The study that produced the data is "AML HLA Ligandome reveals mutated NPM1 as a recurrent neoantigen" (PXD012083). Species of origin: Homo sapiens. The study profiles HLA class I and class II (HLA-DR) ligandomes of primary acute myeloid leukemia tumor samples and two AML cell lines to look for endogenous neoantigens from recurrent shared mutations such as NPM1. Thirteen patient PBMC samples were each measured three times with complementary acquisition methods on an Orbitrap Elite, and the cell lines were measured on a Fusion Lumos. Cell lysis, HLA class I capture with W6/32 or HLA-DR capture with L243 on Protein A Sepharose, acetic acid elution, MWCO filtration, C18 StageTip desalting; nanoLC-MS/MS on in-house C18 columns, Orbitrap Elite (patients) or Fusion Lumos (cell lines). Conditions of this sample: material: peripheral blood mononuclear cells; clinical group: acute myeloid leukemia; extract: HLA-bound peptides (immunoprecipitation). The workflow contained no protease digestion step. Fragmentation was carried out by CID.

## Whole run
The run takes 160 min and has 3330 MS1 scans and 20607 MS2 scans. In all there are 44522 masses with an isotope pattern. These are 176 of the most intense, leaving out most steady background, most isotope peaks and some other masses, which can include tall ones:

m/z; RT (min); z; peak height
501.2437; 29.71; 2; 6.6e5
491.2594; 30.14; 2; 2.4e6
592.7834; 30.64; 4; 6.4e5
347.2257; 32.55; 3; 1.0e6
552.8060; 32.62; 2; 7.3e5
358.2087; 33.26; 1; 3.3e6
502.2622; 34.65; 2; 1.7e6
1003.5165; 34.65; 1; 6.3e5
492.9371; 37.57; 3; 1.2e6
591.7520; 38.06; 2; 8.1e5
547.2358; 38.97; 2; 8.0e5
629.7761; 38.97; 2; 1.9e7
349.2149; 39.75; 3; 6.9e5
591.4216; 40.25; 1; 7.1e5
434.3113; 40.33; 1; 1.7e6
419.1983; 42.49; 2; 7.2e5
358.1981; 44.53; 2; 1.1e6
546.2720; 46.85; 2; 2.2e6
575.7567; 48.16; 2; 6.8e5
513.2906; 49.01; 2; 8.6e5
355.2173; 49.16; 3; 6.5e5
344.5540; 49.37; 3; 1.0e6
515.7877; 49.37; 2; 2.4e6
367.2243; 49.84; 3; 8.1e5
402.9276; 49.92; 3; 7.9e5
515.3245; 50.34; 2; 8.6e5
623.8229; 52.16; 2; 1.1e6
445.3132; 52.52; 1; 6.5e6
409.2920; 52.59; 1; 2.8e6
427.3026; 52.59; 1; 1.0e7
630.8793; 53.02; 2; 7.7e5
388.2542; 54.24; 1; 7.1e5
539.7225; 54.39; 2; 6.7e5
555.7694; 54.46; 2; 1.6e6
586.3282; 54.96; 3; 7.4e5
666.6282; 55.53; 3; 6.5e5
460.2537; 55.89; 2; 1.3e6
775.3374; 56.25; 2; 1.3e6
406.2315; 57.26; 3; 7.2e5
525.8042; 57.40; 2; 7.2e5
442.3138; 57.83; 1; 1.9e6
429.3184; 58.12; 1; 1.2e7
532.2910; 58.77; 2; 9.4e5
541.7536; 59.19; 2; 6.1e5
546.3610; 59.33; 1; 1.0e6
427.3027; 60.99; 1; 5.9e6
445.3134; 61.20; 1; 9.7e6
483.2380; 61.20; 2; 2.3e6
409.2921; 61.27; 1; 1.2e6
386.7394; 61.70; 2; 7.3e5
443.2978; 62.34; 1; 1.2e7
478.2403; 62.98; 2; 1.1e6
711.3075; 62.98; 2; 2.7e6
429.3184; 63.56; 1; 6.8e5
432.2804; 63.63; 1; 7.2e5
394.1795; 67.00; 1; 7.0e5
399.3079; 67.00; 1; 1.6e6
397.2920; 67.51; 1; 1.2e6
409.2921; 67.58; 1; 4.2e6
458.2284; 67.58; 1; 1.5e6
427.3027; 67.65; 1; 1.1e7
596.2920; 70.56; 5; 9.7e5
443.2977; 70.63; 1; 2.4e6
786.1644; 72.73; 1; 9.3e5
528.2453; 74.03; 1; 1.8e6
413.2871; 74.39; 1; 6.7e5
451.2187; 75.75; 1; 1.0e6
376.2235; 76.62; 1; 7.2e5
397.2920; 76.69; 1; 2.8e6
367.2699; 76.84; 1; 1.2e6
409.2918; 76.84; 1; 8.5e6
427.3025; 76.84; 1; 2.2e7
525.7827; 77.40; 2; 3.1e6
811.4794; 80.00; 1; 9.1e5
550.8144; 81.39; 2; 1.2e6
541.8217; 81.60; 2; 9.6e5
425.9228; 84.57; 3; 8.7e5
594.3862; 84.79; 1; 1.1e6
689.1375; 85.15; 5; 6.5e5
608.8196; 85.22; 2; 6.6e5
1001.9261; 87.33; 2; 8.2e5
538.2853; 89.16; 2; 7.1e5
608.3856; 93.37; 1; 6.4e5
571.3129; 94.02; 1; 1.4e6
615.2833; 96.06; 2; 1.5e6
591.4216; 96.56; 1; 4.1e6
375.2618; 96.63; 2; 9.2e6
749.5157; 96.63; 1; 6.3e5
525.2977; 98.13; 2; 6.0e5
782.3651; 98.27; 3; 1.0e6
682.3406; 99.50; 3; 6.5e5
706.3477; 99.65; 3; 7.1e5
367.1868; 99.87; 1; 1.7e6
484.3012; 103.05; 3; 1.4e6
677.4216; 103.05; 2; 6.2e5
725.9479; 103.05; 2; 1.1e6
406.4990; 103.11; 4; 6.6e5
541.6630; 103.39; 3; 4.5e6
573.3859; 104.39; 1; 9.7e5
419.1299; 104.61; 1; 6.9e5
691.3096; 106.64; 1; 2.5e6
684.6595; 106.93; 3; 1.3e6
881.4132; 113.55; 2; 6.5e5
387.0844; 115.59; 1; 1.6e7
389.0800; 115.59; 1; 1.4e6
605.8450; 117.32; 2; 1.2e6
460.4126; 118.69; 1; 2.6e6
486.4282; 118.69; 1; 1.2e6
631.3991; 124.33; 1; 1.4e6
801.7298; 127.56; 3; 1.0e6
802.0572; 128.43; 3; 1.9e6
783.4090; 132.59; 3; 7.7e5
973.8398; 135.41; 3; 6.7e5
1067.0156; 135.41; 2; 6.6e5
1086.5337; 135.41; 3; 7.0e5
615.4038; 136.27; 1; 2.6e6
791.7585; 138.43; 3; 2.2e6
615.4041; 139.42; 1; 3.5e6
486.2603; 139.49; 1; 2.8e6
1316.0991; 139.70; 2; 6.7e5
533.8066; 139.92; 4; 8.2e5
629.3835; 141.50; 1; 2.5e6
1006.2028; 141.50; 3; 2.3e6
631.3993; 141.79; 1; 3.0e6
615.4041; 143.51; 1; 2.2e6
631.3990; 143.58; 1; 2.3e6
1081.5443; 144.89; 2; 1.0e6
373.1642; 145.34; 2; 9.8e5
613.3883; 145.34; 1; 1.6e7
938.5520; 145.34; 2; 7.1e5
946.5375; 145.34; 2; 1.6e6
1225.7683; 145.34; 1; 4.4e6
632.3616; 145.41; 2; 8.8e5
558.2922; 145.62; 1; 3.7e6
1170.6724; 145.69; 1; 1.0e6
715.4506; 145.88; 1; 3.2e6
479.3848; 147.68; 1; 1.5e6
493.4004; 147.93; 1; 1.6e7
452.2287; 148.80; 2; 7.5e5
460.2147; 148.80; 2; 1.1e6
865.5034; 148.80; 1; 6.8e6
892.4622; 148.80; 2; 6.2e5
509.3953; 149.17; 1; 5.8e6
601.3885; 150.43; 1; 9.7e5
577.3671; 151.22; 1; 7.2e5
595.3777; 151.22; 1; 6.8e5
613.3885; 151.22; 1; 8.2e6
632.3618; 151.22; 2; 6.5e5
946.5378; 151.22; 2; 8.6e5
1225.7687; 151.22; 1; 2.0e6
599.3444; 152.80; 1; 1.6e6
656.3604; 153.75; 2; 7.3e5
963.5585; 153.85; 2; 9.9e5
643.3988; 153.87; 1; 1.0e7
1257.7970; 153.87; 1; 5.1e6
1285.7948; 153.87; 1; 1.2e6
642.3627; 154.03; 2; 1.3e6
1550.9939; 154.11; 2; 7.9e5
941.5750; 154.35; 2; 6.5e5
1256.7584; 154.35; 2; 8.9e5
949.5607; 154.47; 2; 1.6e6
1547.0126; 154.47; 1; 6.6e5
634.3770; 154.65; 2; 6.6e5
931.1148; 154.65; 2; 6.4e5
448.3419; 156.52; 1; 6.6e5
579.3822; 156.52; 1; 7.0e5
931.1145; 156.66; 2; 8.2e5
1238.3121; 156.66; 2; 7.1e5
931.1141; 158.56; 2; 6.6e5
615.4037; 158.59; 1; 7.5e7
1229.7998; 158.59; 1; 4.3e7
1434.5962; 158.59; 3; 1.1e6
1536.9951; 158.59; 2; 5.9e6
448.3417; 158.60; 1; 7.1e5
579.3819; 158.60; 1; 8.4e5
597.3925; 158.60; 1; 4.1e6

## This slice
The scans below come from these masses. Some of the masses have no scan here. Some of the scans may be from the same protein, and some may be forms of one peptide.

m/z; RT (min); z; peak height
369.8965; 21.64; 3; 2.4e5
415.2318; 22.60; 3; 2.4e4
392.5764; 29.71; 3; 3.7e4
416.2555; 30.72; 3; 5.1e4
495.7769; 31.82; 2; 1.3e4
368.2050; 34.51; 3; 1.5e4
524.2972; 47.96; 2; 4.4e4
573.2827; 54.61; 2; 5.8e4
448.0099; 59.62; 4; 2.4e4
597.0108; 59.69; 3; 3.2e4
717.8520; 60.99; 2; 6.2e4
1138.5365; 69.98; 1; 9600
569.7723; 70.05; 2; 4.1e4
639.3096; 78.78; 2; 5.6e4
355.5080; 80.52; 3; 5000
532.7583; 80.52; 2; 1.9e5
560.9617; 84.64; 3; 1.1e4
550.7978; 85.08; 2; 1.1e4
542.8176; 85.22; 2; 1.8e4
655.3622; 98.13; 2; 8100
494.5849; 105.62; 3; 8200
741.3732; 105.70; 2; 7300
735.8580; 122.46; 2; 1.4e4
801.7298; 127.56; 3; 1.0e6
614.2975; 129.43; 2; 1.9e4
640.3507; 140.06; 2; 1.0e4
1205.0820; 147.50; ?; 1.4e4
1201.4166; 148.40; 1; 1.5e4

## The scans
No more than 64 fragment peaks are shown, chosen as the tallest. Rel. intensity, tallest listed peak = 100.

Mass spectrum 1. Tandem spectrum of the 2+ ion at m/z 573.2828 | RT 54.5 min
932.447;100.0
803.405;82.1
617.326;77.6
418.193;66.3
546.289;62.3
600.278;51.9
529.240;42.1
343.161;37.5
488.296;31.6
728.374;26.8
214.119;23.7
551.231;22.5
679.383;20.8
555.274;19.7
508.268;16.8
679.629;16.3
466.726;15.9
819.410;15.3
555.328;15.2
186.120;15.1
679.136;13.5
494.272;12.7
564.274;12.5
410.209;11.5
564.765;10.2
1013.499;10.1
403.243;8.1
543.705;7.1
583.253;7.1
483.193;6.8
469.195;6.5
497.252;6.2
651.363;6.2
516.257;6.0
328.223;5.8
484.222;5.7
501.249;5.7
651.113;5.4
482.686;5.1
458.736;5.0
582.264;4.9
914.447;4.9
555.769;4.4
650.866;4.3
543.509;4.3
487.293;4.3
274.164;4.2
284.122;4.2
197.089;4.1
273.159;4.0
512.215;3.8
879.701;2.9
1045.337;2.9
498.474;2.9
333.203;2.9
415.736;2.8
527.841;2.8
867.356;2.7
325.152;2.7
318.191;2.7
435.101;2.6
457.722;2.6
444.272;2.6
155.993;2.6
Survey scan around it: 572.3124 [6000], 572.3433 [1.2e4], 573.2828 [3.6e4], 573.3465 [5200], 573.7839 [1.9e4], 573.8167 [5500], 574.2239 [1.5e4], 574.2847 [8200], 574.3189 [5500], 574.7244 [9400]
Peptide: NVEWAKPSTN (prob. 99%)
Source protein: Eukaryotic translation initiation factor 3 subunit G (EIF3G, O75821)
Interpreted peaks:
| m/z | ion |
|---|---|
| 214.119 | b2 |
| 325.152 | b3-18 |
| 343.161 | b3 |
| 418.193 | y4 |
| 457.722 | y8-18^2 |
| 466.726 | y8^2 |
| 501.249 | a4 |
| 512.215 | b4-17 |
| 516.257 | y9^2 |
| 529.240 | b4 |
| 546.289 | y5 |
| 564.274 | p-18^2 |
| 564.765 | p-17^2 |
| 582.264 | b5-18 |
| 583.253 | b5-17 |
| 600.278 | b5 |
| 617.326 | y6 |
| 728.374 | b6 |
| 803.405 | y7 |
| 932.447 | y8 |
| 1013.499 | b9 |

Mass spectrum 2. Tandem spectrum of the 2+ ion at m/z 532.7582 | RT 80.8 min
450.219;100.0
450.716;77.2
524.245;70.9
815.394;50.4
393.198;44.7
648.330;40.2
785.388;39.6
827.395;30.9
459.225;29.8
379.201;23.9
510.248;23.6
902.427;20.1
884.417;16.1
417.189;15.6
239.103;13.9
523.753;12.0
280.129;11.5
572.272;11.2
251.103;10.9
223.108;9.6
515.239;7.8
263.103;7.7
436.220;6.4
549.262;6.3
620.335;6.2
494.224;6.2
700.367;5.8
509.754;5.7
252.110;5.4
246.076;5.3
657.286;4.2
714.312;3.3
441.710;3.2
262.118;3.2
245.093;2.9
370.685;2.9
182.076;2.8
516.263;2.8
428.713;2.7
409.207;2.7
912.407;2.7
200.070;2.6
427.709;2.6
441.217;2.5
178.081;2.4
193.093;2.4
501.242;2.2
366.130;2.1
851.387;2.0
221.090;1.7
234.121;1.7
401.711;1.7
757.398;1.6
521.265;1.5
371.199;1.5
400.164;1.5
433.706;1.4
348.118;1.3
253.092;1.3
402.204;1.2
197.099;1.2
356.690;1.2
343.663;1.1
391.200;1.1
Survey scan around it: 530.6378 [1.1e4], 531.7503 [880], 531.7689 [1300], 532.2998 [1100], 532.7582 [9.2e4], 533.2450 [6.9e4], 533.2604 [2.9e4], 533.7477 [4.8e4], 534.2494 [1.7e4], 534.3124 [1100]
Peptide: GRMGFVHNF (prob. 99%)
Source protein: RAS guanyl-releasing protein 2 (RASGRP2, Q7LDG7)
Interpreted peaks:
| m/z | ion |
|---|---|
| 252.110 | internal-HN |
| 262.118 | y2-18 |
| 263.103 | y2-17 |
| 280.129 | y2 |
| 393.198 | b7^2 |
| 400.164 | y3-17 |
| 417.189 | y3 |
| 441.217 | b8-18^2 |
| 441.710 | b8-17^2 |
| 450.219 | b8^2 |
| 521.265 | a5 |
| 523.753 | p-18^2 |
| 524.245 | p-17^2 |
| 549.262 | b5 |
| 620.335 | a6 |
| 648.330 | b6 |
| 757.398 | a7 |
| 785.388 | b7 |
| 851.387 | y7 |

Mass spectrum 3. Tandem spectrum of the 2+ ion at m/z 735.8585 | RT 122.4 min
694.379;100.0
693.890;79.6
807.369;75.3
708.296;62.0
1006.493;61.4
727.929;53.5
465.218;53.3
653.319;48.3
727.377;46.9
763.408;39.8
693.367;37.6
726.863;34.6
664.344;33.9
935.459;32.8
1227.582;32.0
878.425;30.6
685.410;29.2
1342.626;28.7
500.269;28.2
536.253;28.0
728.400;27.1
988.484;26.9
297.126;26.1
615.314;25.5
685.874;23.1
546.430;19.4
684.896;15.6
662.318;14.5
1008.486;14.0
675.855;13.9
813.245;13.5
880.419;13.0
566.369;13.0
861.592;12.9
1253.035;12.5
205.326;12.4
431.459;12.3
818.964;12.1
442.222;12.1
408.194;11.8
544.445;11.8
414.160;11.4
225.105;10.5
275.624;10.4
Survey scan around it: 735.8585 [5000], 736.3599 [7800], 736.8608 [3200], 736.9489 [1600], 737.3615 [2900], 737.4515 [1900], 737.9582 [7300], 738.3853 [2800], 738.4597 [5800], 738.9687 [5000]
Peptide: KDWYDVKAPAMF (prob. 99%)
Source protein: Small ribosomal subunit protein eS1 (RPS3A, P61247)
Interpreted peaks:
| m/z | ion |
|---|---|
| 297.126 | y2 |
| 465.218 | y4 |
| 536.253 | y5 |
| 653.319 | b11^2 |
| 664.344 | y6 |
| 708.296 | b5 |
| 726.863 | p-18^2 |
| 763.408 | y7 |
| 807.369 | b6 |
| 935.459 | b7 |
| 988.484 | b8-18 |
| 1006.493 | b8 |
| 1227.582 | y10 |
| 1342.626 | y11 |

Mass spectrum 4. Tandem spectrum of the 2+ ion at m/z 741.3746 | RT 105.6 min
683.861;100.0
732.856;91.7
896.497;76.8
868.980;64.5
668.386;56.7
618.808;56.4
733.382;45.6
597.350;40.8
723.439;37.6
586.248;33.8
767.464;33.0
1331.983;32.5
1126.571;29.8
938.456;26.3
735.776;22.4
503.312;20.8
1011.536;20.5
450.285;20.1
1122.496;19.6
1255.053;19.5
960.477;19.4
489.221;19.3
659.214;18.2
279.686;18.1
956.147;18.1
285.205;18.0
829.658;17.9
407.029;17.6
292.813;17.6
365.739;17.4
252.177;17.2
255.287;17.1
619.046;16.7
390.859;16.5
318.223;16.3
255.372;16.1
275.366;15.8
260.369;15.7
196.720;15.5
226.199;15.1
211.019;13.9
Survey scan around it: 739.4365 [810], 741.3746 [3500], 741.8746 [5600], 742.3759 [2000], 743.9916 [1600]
Peptide: DLQNDEVAFRKF (prob. 99%)
Source protein: Small ribosomal subunit protein eS1 (RPS3A, P61247)
Interpreted peaks:
| m/z | ion |
|---|---|
| 285.205 | internal-RK |
| 450.285 | y3 |
| 503.312 | internal-AFRK |
| 586.248 | b5 |
| 597.350 | y4 |
| 618.808 | y10-17^2 |
| 668.386 | y5 |
| 683.861 | y11^2 |
| 732.856 | p-17^2 |
| 767.464 | y6 |
| 896.497 | y7 |
| 1011.536 | y8 |

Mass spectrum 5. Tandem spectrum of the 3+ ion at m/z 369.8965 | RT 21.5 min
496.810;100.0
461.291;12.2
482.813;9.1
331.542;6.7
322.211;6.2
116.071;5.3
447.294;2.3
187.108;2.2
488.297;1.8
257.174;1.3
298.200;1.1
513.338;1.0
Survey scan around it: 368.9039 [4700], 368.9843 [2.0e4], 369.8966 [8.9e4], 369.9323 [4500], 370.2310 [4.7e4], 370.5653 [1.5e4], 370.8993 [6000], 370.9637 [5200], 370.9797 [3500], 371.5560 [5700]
Peptide: GPRKGGRVIAP (prob. 55%)
Source protein: Leydig cell tumor 10 kDa protein homolog (C19orf53, Q9UNZ5), if the peptide is right
Interpreted peaks:
| m/z | ion |
|---|---|
| 116.071 | y1 |
| 187.108 | y2 |
| 461.291 | b9^2 |
| 488.297 | b10-17^2 |
| 496.810 | b10^2 |

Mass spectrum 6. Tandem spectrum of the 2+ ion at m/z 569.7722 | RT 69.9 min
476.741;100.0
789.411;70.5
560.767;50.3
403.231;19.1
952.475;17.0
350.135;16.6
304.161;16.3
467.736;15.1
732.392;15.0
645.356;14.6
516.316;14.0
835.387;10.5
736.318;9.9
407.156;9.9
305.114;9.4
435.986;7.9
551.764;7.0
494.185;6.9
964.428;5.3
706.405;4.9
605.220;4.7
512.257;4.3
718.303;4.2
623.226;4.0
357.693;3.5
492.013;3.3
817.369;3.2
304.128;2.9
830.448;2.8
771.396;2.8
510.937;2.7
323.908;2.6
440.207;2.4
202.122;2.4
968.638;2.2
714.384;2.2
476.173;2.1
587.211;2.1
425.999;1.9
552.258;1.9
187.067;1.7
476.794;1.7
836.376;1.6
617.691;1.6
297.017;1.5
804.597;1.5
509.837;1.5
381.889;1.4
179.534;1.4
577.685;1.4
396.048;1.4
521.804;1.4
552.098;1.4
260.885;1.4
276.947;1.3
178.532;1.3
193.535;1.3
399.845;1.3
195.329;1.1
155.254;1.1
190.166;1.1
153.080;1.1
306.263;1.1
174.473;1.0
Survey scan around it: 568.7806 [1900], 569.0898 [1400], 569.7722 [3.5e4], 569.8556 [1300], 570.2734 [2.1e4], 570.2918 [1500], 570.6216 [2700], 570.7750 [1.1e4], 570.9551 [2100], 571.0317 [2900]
Peptide: DAYGSELVER (prob. 99%)
Source protein: Long-chain-fatty-acid--CoA ligase 1 (ACSL1, P33121)
Interpreted peaks:
| m/z | ion |
|---|---|
| 304.161 | y2 |
| 350.135 | b3 |
| 357.693 | y6-18^2 |
| 403.231 | y3 |
| 407.156 | b4 |
| 467.736 | y8-18^2 |
| 476.173 | b5-18 |
| 476.741 | y8^2 |
| 494.185 | b5 |
| 512.257 | y9^2 |
| 516.316 | y4 |
| 560.767 | p-18^2 |
| 605.220 | b6-18 |
| 623.226 | b6 |
| 645.356 | y5 |
| 714.384 | y6-18 |
| 718.303 | b7-18 |
| 732.392 | y6 |
| 736.318 | b7 |
| 771.396 | y7-18 |
| 789.411 | y7 |
| 817.369 | b8-18 |
| 835.387 | b8 |
| 952.475 | y8 |
| 964.428 | b9 |

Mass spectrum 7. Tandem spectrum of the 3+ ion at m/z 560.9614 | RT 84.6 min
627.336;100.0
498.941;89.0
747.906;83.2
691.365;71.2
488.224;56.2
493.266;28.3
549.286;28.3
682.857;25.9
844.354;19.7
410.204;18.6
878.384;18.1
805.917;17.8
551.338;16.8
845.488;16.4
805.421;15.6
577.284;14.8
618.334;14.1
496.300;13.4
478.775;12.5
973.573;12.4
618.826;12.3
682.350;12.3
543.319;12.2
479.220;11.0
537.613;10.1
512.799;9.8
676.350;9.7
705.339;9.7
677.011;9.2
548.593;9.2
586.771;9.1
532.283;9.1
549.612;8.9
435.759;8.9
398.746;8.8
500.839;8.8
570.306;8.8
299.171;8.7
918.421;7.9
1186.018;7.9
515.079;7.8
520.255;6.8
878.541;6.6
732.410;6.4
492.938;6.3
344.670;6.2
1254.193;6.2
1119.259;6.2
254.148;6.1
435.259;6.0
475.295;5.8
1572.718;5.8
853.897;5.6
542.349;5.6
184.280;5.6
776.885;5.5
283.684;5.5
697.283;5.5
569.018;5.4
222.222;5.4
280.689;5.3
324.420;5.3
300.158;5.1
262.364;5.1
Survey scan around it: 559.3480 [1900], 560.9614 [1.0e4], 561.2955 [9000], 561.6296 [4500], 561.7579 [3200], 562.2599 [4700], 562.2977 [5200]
Peptide: ADLQNDEVAFRKFK (prob. 99%)
Source protein: Small ribosomal subunit protein eS1 (RPS3A, P61247)
Interpreted peaks:
| m/z | ion |
|---|---|
| 300.158 | b3 |
| 398.746 | y6^2 |
| 410.204 | b4-18 |
| 498.941 | y12^3 |
| 512.799 | y8^2 |
| 618.334 | y10-18^2 |
| 618.826 | y10-17^2 |
| 627.336 | y10^2 |
| 682.857 | y11-17^2 |
| 691.365 | y11^2 |
| 747.906 | y12^2 |
| 805.421 | y13^2 |
| 805.917 | y13^2 isotope |

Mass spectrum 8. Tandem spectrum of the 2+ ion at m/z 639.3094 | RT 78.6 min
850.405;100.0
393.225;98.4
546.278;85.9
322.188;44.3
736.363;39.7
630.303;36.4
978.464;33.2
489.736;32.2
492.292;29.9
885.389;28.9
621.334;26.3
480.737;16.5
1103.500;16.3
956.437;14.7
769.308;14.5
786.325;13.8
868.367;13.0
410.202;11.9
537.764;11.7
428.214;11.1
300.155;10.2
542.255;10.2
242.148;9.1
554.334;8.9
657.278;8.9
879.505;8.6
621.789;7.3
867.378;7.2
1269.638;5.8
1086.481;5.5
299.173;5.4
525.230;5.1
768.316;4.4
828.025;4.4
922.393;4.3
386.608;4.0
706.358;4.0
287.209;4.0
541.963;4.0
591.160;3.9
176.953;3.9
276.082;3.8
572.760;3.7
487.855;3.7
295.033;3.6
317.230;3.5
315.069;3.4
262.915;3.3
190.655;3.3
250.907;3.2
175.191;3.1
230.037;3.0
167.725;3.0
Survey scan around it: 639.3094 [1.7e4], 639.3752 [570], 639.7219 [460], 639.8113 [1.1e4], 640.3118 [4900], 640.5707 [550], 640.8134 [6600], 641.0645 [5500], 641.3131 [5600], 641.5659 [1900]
Relative to scan 7, the neutral mass is about 403.26 Da lighter. Recurring here: scan 7's b3. Moved by the same mass, divided by the ion's charge: scan 7's y11^2 to 489.736 (y8^2 here), y12^2 to 546.278 (y9^2 here).
Peptide: ADLQNDEVAFR (prob. 99%)
Source protein: Small ribosomal subunit protein eS1 (RPS3A, P61247)
Interpreted peaks:
| m/z | ion |
|---|---|
| 242.148 | internal-LQ |
| 300.155 | b3 |
| 322.188 | y2 |
| 393.225 | y3 |
| 410.202 | b4-18 |
| 428.214 | b4 |
| 489.736 | y8^2 |
| 492.292 | y4 |
| 525.230 | b5-17 |
| 537.764 | y9-17^2 |
| 542.255 | b5 |
| 546.278 | y9^2 |
| 621.334 | y5 |
| 630.303 | p-18^2 |
| 657.278 | b6 |
| 736.363 | y6 |
| 768.316 | b7-18 |
| 786.325 | b7 |
| 850.405 | y7 |
| 867.378 | b8-18 |
| 868.367 | b8-17 |
| 885.389 | b8 |
| 956.437 | b9 |
| 978.464 | y8 |
| 1086.481 | b10-17 |
| 1103.500 | b10 |

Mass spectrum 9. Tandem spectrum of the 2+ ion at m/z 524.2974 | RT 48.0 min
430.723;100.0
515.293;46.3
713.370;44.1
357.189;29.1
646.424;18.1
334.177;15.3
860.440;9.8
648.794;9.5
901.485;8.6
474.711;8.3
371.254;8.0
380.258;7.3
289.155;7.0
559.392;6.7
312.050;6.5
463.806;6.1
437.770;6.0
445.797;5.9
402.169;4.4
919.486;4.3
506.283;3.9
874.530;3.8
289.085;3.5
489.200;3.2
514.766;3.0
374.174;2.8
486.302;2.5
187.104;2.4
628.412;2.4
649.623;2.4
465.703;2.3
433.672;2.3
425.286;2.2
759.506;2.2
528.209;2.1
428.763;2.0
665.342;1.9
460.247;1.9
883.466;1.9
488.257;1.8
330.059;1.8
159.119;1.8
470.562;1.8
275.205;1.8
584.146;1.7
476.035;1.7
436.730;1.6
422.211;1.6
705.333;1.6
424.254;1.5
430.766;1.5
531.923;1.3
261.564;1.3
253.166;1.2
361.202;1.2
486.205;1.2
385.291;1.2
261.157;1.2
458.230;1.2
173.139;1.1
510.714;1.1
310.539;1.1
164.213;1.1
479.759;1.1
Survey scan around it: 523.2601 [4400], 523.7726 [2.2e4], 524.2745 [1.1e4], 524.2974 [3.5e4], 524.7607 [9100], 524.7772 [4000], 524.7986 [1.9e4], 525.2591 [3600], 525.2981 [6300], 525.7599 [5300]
Peptide: (ac)-MDLSGVKKK (prob. 99%)
Source protein: RNA-binding protein with serine-rich domain 1 (RNPS1, Q15287)
Interpreted peaks:
| m/z | ion |
|---|---|
| 275.205 | y2 |
| 289.085 | b2 |
| 371.254 | y7-18^2 |
| 374.174 | a3 |
| 380.258 | y7^2 |
| 385.291 | y3-18 |
| 402.169 | b3 |
| 428.763 | y8-18^2 |
| 437.770 | y8^2 |
| 489.200 | b4 |
| 515.293 | p-18^2 |
| 528.209 | b5-18 |
| 559.392 | y5 |
| 628.412 | y6-18 |
| 646.424 | y6 |
| 759.506 | y7 |
| 874.530 | y8 |
| 883.466 | b8-18 |
| 901.485 | b8 |

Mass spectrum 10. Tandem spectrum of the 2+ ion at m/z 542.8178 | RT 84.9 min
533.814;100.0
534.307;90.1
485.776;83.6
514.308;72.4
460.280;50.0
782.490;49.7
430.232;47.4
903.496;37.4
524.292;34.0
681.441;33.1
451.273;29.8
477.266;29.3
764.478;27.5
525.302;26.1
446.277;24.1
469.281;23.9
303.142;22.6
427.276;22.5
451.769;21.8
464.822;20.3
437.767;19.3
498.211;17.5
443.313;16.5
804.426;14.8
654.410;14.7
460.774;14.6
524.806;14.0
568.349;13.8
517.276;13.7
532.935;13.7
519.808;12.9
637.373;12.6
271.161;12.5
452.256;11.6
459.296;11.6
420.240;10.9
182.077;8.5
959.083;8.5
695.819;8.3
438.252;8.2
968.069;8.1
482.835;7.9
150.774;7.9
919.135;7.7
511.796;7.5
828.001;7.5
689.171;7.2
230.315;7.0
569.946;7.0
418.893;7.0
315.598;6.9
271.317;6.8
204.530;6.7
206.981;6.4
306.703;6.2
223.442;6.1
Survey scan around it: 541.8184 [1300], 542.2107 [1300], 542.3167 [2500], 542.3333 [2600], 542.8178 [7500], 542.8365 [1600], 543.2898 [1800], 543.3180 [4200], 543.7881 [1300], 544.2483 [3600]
Peptide: QRALVITHF (prob. 98%)
Source protein: RAS guanyl-releasing protein 2 (RASGRP2, Q7LDG7)
Interpreted peaks:
| m/z | ion |
|---|---|
| 303.142 | y2 |
| 451.273 | b4-18 |
| 451.769 | b8-17^2 |
| 452.256 | b4-17 |
| 460.280 | b8^2 |
| 469.281 | b4 |
| 517.276 | y4 |
| 533.814 | p-18^2 |
| 534.307 | p-17^2 |
| 568.349 | b5 |
| 681.441 | b6 |
| 764.478 | b7-18 |
| 782.490 | b7 |

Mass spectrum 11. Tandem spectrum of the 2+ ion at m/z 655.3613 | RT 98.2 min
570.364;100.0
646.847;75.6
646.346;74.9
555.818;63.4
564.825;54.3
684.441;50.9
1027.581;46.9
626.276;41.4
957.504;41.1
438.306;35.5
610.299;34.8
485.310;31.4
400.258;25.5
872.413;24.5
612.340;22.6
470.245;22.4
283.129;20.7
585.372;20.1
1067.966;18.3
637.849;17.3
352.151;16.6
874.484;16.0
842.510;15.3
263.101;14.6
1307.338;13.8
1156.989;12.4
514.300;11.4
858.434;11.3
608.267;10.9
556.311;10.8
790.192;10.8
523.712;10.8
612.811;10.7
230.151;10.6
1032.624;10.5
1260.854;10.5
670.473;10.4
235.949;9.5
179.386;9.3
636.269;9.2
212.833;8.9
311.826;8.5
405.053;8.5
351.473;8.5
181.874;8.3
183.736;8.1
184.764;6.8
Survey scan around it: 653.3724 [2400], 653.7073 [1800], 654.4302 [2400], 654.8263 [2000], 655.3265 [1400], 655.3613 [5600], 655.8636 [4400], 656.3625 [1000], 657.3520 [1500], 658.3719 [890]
Peptide: KPIVFVGTGQTY (prob. 99%)
Source protein: Signal recognition particle receptor subunit alpha (SRPRA, P08240)
Interpreted peaks:
| m/z | ion |
|---|---|
| 283.129 | y2 |
| 438.306 | b4 |
| 514.300 | b10^2 |
| 555.818 | b11-18^2 |
| 556.311 | b11-17^2 |
| 564.825 | b11^2 |
| 585.372 | b5 |
| 608.267 | y6-18 |
| 626.276 | y6 |
| 646.346 | p-18^2 |
| 646.847 | p-17^2 |
| 684.441 | b6 |
| 842.510 | b8 |
| 872.413 | y8 |
| 1027.581 | b10 |

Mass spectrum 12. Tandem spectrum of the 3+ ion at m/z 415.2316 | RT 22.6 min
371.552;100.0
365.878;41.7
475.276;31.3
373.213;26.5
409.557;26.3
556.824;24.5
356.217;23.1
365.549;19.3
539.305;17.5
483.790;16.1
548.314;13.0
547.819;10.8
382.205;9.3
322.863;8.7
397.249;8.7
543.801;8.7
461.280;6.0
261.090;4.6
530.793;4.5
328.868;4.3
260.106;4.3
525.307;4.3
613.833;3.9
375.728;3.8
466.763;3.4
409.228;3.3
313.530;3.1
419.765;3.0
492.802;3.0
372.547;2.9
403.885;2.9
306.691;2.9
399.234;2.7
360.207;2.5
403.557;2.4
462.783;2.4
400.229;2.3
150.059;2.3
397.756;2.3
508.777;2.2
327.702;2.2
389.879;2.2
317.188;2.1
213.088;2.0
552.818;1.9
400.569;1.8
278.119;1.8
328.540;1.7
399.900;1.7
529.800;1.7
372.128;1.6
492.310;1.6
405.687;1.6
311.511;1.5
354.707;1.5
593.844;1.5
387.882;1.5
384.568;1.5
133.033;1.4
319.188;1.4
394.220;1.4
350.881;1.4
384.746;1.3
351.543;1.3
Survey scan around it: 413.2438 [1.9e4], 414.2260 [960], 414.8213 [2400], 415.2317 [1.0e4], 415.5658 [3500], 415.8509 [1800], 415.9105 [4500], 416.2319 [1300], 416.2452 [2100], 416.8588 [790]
Peptide: ARNRRLAQQM (prob. 99%)
Source protein: Chromatin target of PRMT1 protein (CHTOP, Q9Y3Y2)
Interpreted peaks:
| m/z | ion |
|---|---|
| 150.059 | y1 |
| 260.106 | y2-18 |
| 261.090 | y2-17 |
| 278.119 | y2 |
| 319.188 | b5-17^2 |
| 327.702 | b5^2 |
| 375.728 | b6-17^2 |
| 409.228 | p-18^3 |
| 409.557 | p-17^3 |
| 419.765 | b7^2 |
| 475.276 | b8-17^2 |
| 483.790 | b8^2 |
| 508.777 | y8^2 |
| 539.305 | b9-17^2 |
| 547.819 | b9^2 |

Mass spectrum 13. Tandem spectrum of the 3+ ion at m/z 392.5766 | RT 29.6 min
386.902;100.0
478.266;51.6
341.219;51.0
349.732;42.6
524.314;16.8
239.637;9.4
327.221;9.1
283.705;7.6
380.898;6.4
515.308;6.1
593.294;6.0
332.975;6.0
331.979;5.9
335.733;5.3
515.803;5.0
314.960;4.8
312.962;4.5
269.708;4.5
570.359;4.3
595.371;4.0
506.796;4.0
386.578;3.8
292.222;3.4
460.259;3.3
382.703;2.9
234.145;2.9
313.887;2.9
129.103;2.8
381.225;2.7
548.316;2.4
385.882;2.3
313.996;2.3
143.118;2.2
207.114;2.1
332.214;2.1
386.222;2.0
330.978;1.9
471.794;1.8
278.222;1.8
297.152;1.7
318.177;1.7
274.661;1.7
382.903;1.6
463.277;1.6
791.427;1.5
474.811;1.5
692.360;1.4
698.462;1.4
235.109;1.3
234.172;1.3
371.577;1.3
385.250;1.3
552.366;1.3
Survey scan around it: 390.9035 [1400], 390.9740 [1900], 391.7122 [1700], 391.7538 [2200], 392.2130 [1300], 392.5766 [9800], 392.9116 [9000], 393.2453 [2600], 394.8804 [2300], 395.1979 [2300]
Peptide: KKKVVDPFSK (prob. 99%)
Source protein: Small ribosomal subunit protein eS1 (RPS3A, P61247)
Interpreted peaks:
| m/z | ion |
|---|---|
| 129.103 | b2^2 |
| 207.114 | internal-FS-28 |
| 234.145 | y2 |
| 234.172 | b4-17^2 |
| 235.109 | internal-FS |
| 239.637 | y4^2 |
| 283.705 | b5-17^2 |
| 292.222 | b5^2 |
| 297.152 | y5^2 |
| 341.219 | b6-17^2 |
| 349.732 | b6^2 |
| 386.578 | p-18^3 |
| 386.902 | p-17^3 |
| 460.259 | y8^2 |
| 463.277 | b8-17^2 |
| 471.794 | b8^2 |
| 478.266 | y4 |
| 506.796 | b9-17^2 |
| 515.308 | b9^2 |
| 515.803 | y9-17^2 |
| 524.314 | y9^2 |
| 593.294 | y5 |
| 692.360 | y6 |
| 698.462 | b6 |
| 791.427 | y7 |

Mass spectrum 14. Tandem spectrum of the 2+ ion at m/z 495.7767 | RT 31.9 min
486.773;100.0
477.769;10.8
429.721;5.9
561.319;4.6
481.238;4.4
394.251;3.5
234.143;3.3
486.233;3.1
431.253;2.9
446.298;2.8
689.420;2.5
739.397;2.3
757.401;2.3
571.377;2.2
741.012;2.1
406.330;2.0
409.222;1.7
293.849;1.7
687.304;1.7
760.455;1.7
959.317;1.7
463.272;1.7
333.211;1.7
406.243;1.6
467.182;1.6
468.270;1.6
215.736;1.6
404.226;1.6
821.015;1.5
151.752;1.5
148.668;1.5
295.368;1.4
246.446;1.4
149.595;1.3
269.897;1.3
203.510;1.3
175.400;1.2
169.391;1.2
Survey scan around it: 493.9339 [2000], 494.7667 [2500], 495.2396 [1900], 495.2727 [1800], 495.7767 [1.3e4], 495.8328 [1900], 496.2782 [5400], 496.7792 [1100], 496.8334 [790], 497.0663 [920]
Peptide: ETAKDLVSK (prob. 99%)
Source protein: Ribosomal protein S6 kinase alpha-1 (RPS6KA1, Q15418)
Interpreted peaks:
| m/z | ion |
|---|---|
| 234.143 | y2 |
| 333.211 | y3 |
| 431.253 | y8^2 |
| 446.298 | y4 |
| 486.773 | p-18^2 |
| 561.319 | y5 |
| 689.420 | y6 |
| 739.397 | b7-18 |
| 757.401 | b7 |
| 760.455 | y7 |

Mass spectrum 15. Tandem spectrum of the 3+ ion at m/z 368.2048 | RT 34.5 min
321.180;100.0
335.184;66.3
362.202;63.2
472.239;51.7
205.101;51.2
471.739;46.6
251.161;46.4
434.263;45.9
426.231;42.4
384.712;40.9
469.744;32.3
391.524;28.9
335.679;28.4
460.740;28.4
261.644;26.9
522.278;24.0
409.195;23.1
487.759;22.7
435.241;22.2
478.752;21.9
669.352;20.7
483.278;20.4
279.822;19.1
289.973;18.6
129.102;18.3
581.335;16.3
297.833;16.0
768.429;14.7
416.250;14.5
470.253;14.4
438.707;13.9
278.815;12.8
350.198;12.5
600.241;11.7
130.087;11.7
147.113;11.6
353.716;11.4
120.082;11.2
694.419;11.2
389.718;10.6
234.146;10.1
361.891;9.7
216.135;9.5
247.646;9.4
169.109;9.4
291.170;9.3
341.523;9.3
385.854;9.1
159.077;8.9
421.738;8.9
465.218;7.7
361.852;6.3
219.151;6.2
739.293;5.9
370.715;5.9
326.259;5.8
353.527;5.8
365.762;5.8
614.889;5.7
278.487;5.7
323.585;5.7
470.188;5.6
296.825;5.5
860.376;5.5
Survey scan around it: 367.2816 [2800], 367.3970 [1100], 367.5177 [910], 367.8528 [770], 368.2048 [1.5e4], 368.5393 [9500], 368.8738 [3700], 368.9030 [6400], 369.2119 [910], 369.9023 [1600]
Peptide: HRDIFVTSK (prob. 99%)
Source protein: Prolow-density lipoprotein receptor-related protein 1 (LRP1, Q07954)
Interpreted peaks:
| m/z | ion |
|---|---|
| 120.082 | imm(F) |
| 129.102 | y1-18 |
| 130.087 | y1-17 |
| 147.113 | y1 |
| 205.101 | b3^2 |
| 216.135 | y2-18 |
| 234.146 | y2 |
| 261.644 | b4^2 |
| 291.170 | y5^2 |
| 362.202 | p-18^3 |
| 384.712 | b6^2 |
| 409.195 | b3 |
| 416.250 | y4-18 |
| 426.231 | b7-18^2 |
| 434.263 | y4 |
| 435.241 | b7^2 |
| 469.744 | b8-18^2 |
| 478.752 | b8^2 |
| 483.278 | y8^2 |
| 522.278 | b4 |
| 581.335 | y5 |
| 669.352 | b5 |
| 694.419 | y6 |
| 768.429 | b6 |

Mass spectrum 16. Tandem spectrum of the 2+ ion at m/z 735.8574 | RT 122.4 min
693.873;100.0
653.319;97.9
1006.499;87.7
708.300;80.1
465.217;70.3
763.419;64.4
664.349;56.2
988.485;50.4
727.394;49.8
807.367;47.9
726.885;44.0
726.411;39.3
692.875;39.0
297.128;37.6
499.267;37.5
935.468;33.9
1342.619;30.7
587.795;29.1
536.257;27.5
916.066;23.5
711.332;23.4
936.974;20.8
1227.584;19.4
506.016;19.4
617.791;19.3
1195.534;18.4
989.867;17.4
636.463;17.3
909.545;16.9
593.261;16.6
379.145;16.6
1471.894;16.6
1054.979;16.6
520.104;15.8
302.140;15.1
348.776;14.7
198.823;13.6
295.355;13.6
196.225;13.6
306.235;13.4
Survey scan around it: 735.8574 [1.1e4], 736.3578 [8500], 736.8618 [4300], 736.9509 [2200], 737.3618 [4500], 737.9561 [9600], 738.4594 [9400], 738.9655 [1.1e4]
The same precursor as scan 3 and at about the same time. Recurring here: scan 3's b11^2, y2, y4, y5, y6, y7, y10 and y11.
Peptide: KDWYDVKAPAMF (prob. 99%)
Source protein: Small ribosomal subunit protein eS1 (RPS3A, P61247)
Interpreted peaks:
| m/z | ion |
|---|---|
| 297.128 | y2 |
| 465.217 | y4 |
| 536.257 | y5 |
| 587.795 | b10^2 |
| 653.319 | b11^2 |
| 664.349 | y6 |
| 708.300 | b5 |
| 763.419 | y7 |
| 807.367 | b6 |
| 935.468 | b7 |
| 988.485 | b8-18 |
| 1006.499 | b8 |
| 1227.584 | y10 |
| 1342.619 | y11 |

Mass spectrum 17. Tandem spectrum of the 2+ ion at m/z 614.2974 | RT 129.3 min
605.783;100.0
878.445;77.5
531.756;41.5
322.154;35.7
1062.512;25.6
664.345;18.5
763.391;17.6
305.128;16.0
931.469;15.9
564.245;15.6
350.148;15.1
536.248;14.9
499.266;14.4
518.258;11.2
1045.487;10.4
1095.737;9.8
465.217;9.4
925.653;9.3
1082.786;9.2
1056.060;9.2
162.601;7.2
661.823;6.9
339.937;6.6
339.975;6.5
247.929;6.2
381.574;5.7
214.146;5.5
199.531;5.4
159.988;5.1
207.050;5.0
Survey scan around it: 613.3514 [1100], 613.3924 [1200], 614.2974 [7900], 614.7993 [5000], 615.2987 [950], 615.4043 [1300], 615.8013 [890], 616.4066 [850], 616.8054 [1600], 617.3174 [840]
Compared with scan 16, the neutral mass is about 243.12 Da lighter. The peaks in common include that scan's y4, y5 and y6. Shifted by that mass, divided by the ion's charge: scan 16's b6 to 564.245 (b4 here), b8 to 763.391 (b6 here), b11^2 to 531.756 (b9^2 here).
Peptide: WYDVKAPAMF (prob. 99%)
Source protein: Small ribosomal subunit protein eS1 (RPS3A, P61247)
Interpreted peaks:
| m/z | ion |
|---|---|
| 322.154 | a2 |
| 350.148 | b2 |
| 465.217 | y4 |
| 531.756 | b9^2 |
| 536.248 | y5 |
| 564.245 | b4 |
| 605.783 | p-17^2 |
| 664.345 | y6 |
| 763.391 | b6 |
| 878.445 | y8 |
| 931.469 | b8 |
| 1045.487 | b9-17 |
| 1062.512 | b9 |

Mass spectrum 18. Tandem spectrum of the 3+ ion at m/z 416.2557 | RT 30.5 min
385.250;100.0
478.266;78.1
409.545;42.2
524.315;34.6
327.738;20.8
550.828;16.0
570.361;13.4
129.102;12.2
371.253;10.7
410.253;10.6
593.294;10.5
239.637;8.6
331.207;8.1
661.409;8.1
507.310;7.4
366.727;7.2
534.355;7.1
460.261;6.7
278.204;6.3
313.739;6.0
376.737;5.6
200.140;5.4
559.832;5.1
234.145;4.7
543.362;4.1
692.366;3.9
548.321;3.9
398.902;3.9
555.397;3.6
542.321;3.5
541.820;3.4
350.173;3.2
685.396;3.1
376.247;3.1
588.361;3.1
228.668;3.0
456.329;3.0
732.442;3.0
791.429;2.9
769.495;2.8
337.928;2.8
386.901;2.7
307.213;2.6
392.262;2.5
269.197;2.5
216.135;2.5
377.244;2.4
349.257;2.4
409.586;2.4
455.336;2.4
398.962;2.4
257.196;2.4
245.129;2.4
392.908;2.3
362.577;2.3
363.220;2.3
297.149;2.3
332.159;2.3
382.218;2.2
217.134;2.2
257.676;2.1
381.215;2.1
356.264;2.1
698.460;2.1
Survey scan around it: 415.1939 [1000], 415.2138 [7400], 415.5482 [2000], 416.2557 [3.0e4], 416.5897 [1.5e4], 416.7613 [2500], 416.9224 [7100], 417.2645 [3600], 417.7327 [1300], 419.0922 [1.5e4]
Relative to scan 13, this peptide measures about 71.04 Da heavier. Recurring here: scan 13's y4, y4^2, y5, y5^2, y6, y7, y8^2 and y9^2. Shifted by that mass, divided by the ion's charge: scan 13's b5^2 to 327.738 (b6^2 here), b6 to 769.495 (b7 here), b6^2 to 385.250 (b7^2 here), b8^2 to 507.310 (b9^2 here), b9^2 to 550.828 (b10^2 here).
Peptide: AKKKVVDPFSK (prob. 99%)
Source protein: Small ribosomal subunit protein eS1 (RPS3A, P61247)
Interpreted peaks:
| m/z | ion |
|---|---|
| 129.102 | y1-18 |
| 200.140 | b2 |
| 216.135 | y2-18 |
| 217.134 | internal-PF-28 |
| 228.668 | b4^2 |
| 234.145 | y2 |
| 239.637 | y4^2 |
| 245.129 | internal-PF |
| 257.196 | internal-KK |
| 269.197 | b5-18^2 |
| 278.204 | b5^2 |
| 297.149 | y5^2 |
| 327.738 | b6^2 |
| 332.159 | internal-PFS |
| 356.264 | internal-KKV |
| 376.247 | b7-18^2 |
| 376.737 | b7-17^2 |
| 381.215 | y3 |
| 385.250 | b7^2 |
| 410.253 | p-18^3 |
| 455.336 | internal-KKVV |
| 456.329 | b4 |
| 460.261 | y8^2 |
| 478.266 | y4 |
| 507.310 | b9^2 |
| 524.315 | y9^2 |
| 541.820 | b10-18^2 |
| 542.321 | b10-17^2 |
| 550.828 | b10^2 |
| 555.397 | b5 |
| 588.361 | y10^2 |
| 593.294 | y5 |
| 692.366 | y6 |
| 769.495 | b7 |
| 791.429 | y7 |

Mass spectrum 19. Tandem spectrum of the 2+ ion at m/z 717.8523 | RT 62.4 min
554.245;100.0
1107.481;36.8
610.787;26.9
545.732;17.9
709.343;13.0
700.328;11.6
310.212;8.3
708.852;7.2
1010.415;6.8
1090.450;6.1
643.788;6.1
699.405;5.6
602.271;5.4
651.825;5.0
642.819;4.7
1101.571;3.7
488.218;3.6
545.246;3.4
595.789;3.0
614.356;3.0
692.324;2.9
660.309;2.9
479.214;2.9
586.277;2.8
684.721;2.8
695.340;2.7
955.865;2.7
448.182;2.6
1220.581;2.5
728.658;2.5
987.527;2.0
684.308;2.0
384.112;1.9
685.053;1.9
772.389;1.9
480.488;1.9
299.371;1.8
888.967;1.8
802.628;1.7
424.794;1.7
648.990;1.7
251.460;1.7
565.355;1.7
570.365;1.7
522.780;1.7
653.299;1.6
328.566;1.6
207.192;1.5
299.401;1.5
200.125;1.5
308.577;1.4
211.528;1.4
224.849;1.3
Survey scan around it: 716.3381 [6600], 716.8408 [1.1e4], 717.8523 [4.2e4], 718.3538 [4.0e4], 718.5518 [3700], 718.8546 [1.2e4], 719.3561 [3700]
Peptide: LTLPPNDHVNSNN (prob. 99%)
Source protein: Low affinity immunoglobulin gamma Fc region receptor II-a (FCGR2A, P12318) (or a close relative)
Interpreted peaks:
| m/z | ion |
|---|---|
| 310.212 | b3-18 |
| 448.182 | y4 |
| 545.732 | y10-17^2 |
| 554.245 | y10^2 |
| 602.271 | y11-17^2 |
| 610.787 | y11^2 |
| 642.819 | b12-18^2 |
| 651.825 | b12^2 |
| 660.309 | internal-PPNDHV |
| 684.308 | y6 |
| 708.852 | p-18^2 |
| 709.343 | p-17^2 |
| 987.527 | b9 |
| 1090.450 | y10-17 |
| 1101.571 | b10 |
| 1107.481 | y10 |

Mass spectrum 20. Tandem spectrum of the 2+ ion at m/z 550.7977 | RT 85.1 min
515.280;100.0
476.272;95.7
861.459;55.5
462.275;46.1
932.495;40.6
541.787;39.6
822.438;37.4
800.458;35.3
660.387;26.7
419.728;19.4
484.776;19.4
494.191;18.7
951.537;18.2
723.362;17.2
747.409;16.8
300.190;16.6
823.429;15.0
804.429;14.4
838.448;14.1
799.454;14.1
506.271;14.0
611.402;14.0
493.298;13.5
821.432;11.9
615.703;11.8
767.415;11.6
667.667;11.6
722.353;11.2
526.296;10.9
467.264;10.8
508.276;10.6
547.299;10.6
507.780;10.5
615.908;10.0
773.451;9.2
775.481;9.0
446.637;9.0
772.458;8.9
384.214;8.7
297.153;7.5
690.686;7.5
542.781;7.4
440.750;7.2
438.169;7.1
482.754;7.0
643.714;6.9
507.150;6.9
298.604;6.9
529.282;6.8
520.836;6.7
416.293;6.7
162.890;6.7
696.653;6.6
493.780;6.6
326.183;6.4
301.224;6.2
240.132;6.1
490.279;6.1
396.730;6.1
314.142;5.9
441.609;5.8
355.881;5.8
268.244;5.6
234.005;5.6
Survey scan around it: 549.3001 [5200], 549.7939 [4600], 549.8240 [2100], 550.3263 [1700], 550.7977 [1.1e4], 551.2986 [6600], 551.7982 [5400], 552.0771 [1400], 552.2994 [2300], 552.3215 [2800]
Peptide: APAGGSLGRALM (prob. 99%)
Source protein: Large subunit GTPase 1 homolog (LSG1, Q9H089)
Interpreted peaks:
| m/z | ion |
|---|---|
| 240.132 | b3 |
| 297.153 | b4 |
| 384.214 | b9^2 |
| 419.728 | b10^2 |
| 467.264 | b11-18^2 |
| 476.272 | b11^2 |
| 490.279 | y4 |
| 506.271 | y11-18^2 |
| 515.280 | y11^2 |
| 541.787 | p-18^2 |
| 547.299 | y5 |
| 660.387 | y6 |
| 747.409 | y7 |
| 767.415 | b9 |
| 804.429 | y8 |
| 821.432 | b10-17 |
| 838.448 | b10 |
| 861.459 | y9 |
| 932.495 | y10 |
| 951.537 | b11 |

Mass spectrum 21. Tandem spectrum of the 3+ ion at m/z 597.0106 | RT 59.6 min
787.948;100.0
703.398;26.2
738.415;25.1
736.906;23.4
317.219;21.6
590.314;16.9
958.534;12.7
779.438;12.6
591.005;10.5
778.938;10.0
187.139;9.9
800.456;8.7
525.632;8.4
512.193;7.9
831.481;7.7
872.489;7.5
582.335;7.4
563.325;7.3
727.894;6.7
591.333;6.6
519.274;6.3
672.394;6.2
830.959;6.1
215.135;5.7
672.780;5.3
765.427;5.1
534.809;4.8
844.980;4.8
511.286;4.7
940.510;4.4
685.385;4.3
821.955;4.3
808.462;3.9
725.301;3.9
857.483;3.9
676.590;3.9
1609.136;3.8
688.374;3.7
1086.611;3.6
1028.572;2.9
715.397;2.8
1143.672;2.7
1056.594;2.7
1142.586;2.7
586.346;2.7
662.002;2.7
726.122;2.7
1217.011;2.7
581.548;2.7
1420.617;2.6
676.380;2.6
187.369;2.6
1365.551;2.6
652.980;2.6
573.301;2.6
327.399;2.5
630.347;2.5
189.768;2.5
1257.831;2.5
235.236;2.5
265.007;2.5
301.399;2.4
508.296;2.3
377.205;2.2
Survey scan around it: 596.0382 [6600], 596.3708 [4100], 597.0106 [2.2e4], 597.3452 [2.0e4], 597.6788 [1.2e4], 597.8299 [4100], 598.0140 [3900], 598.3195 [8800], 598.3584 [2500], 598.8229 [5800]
Peptide: TLVTRTQGTKIASDGLK (prob. 99%)
Source protein: Small ribosomal subunit protein eS1 (RPS3A, P61247)
Interpreted peaks:
| m/z | ion |
|---|---|
| 215.135 | b2 |
| 317.219 | y3 |
| 519.274 | y5 |
| 525.632 | y15^3 |
| 534.809 | b10-18^2 |
| 563.325 | y16^3 |
| 590.314 | y6 |
| 591.005 | p-18^3 |
| 591.333 | p-17^3 |
| 672.394 | b6 |
| 685.385 | y7-18 |
| 703.398 | y7 |
| 727.894 | b14-18^2 |
| 736.906 | b14^2 |
| 738.415 | y14^2 |
| 765.427 | b15^2 |
| 778.938 | y15-18^2 |
| 779.438 | y15-17^2 |
| 787.948 | y15^2 |
| 800.456 | b7 |
| 821.955 | b16^2 |
| 831.481 | y8 |
| 857.483 | b8 |
| 940.510 | b9-18 |
| 958.534 | b9 |
| 1086.611 | b10 |

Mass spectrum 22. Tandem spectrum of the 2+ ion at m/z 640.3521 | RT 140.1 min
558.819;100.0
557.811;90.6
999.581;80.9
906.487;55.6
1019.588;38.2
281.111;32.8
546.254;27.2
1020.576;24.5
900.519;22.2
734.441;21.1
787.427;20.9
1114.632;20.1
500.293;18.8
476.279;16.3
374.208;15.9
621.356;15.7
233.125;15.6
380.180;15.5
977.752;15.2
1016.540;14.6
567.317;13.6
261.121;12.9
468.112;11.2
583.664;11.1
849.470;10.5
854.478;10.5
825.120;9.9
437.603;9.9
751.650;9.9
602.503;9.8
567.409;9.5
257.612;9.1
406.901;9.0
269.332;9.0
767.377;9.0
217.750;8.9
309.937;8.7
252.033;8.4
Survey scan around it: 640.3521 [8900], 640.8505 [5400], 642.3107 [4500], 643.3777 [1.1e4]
Peptide: YPLGDIKIVDF (prob. 99%)
Source protein: Serine/threonine-protein kinase 17B (STK17B, O94768)
Interpreted peaks:
| m/z | ion |
|---|---|
| 233.125 | a2 |
| 261.121 | b2 |
| 281.111 | y2 |
| 374.208 | b3 |
| 380.180 | y3 |
| 500.293 | b9^2 |
| 546.254 | b5 |
| 557.811 | b10^2 |
| 558.819 | y10^2 |
| 621.356 | y5 |
| 734.441 | y6 |
| 787.427 | b7 |
| 849.470 | y7 |
| 900.519 | b8 |
| 906.487 | y8 |
| 999.581 | b9 |
| 1019.588 | y9 |
| 1114.632 | b10 |

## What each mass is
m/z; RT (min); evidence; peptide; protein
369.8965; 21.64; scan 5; GPRKGGRVIAP (uncertain); C19orf53, if the peptide is right
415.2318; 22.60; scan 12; ARNRRLAQQM; CHTOP
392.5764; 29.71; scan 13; KKKVVDPFSK; RPS3A
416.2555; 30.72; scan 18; AKKKVVDPFSK; RPS3A
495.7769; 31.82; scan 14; ETAKDLVSK; RPS6KA1
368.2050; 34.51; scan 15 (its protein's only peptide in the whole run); HRDIFVTSK; LRP1 (rests on one peptide)
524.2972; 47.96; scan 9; (ac)-MDLSGVKKK; RNPS1
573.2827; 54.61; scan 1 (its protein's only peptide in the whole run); NVEWAKPSTN; EIF3G (rests on one peptide)
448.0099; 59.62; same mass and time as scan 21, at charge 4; TLVTRTQGTKIASDGLK; RPS3A
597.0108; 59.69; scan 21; TLVTRTQGTKIASDGLK; RPS3A
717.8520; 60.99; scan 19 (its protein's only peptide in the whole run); LTLPPNDHVNSNN; FCGR2A (or a close relative) (rests on one peptide)
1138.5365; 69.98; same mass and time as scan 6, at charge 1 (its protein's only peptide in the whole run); DAYGSELVER; ACSL1 (rests on one peptide)
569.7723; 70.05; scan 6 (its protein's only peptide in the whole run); DAYGSELVER; ACSL1 (rests on one peptide)
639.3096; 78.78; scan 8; ADLQNDEVAFR; RPS3A
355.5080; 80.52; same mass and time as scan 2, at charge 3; GRMGFVHNF; RASGRP2
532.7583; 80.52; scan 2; GRMGFVHNF; RASGRP2
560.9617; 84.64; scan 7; ADLQNDEVAFRKFK; RPS3A
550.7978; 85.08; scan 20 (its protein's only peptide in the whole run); APAGGSLGRALM; LSG1 (rests on one peptide)
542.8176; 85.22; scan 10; QRALVITHF; RASGRP2
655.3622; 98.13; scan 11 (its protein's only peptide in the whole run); KPIVFVGTGQTY; SRPRA (rests on one peptide)
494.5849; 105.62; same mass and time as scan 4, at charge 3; DLQNDEVAFRKF; RPS3A
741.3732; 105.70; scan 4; DLQNDEVAFRKF; RPS3A
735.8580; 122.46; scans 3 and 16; KDWYDVKAPAMF; RPS3A
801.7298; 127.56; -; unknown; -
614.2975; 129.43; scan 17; WYDVKAPAMF; RPS3A
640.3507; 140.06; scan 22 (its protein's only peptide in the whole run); YPLGDIKIVDF; STK17B (rests on one peptide)
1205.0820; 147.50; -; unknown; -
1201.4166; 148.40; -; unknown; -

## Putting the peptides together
- Scans 2 and 10: 2 peptides of RAS guanyl-releasing protein 2 (RASGRP2, Q7LDG7). These scans cover residues 219-227 and 493-501 of its 609 residues.
- Scans 3, 4, 7, 8, 13, 16, 17, 18 and 21: 8 peptides of Small ribosomal subunit protein eS1 (RPS3A, P61247). These scans cover residues 17-39, 47-63 and 72-85 of its 264 residues.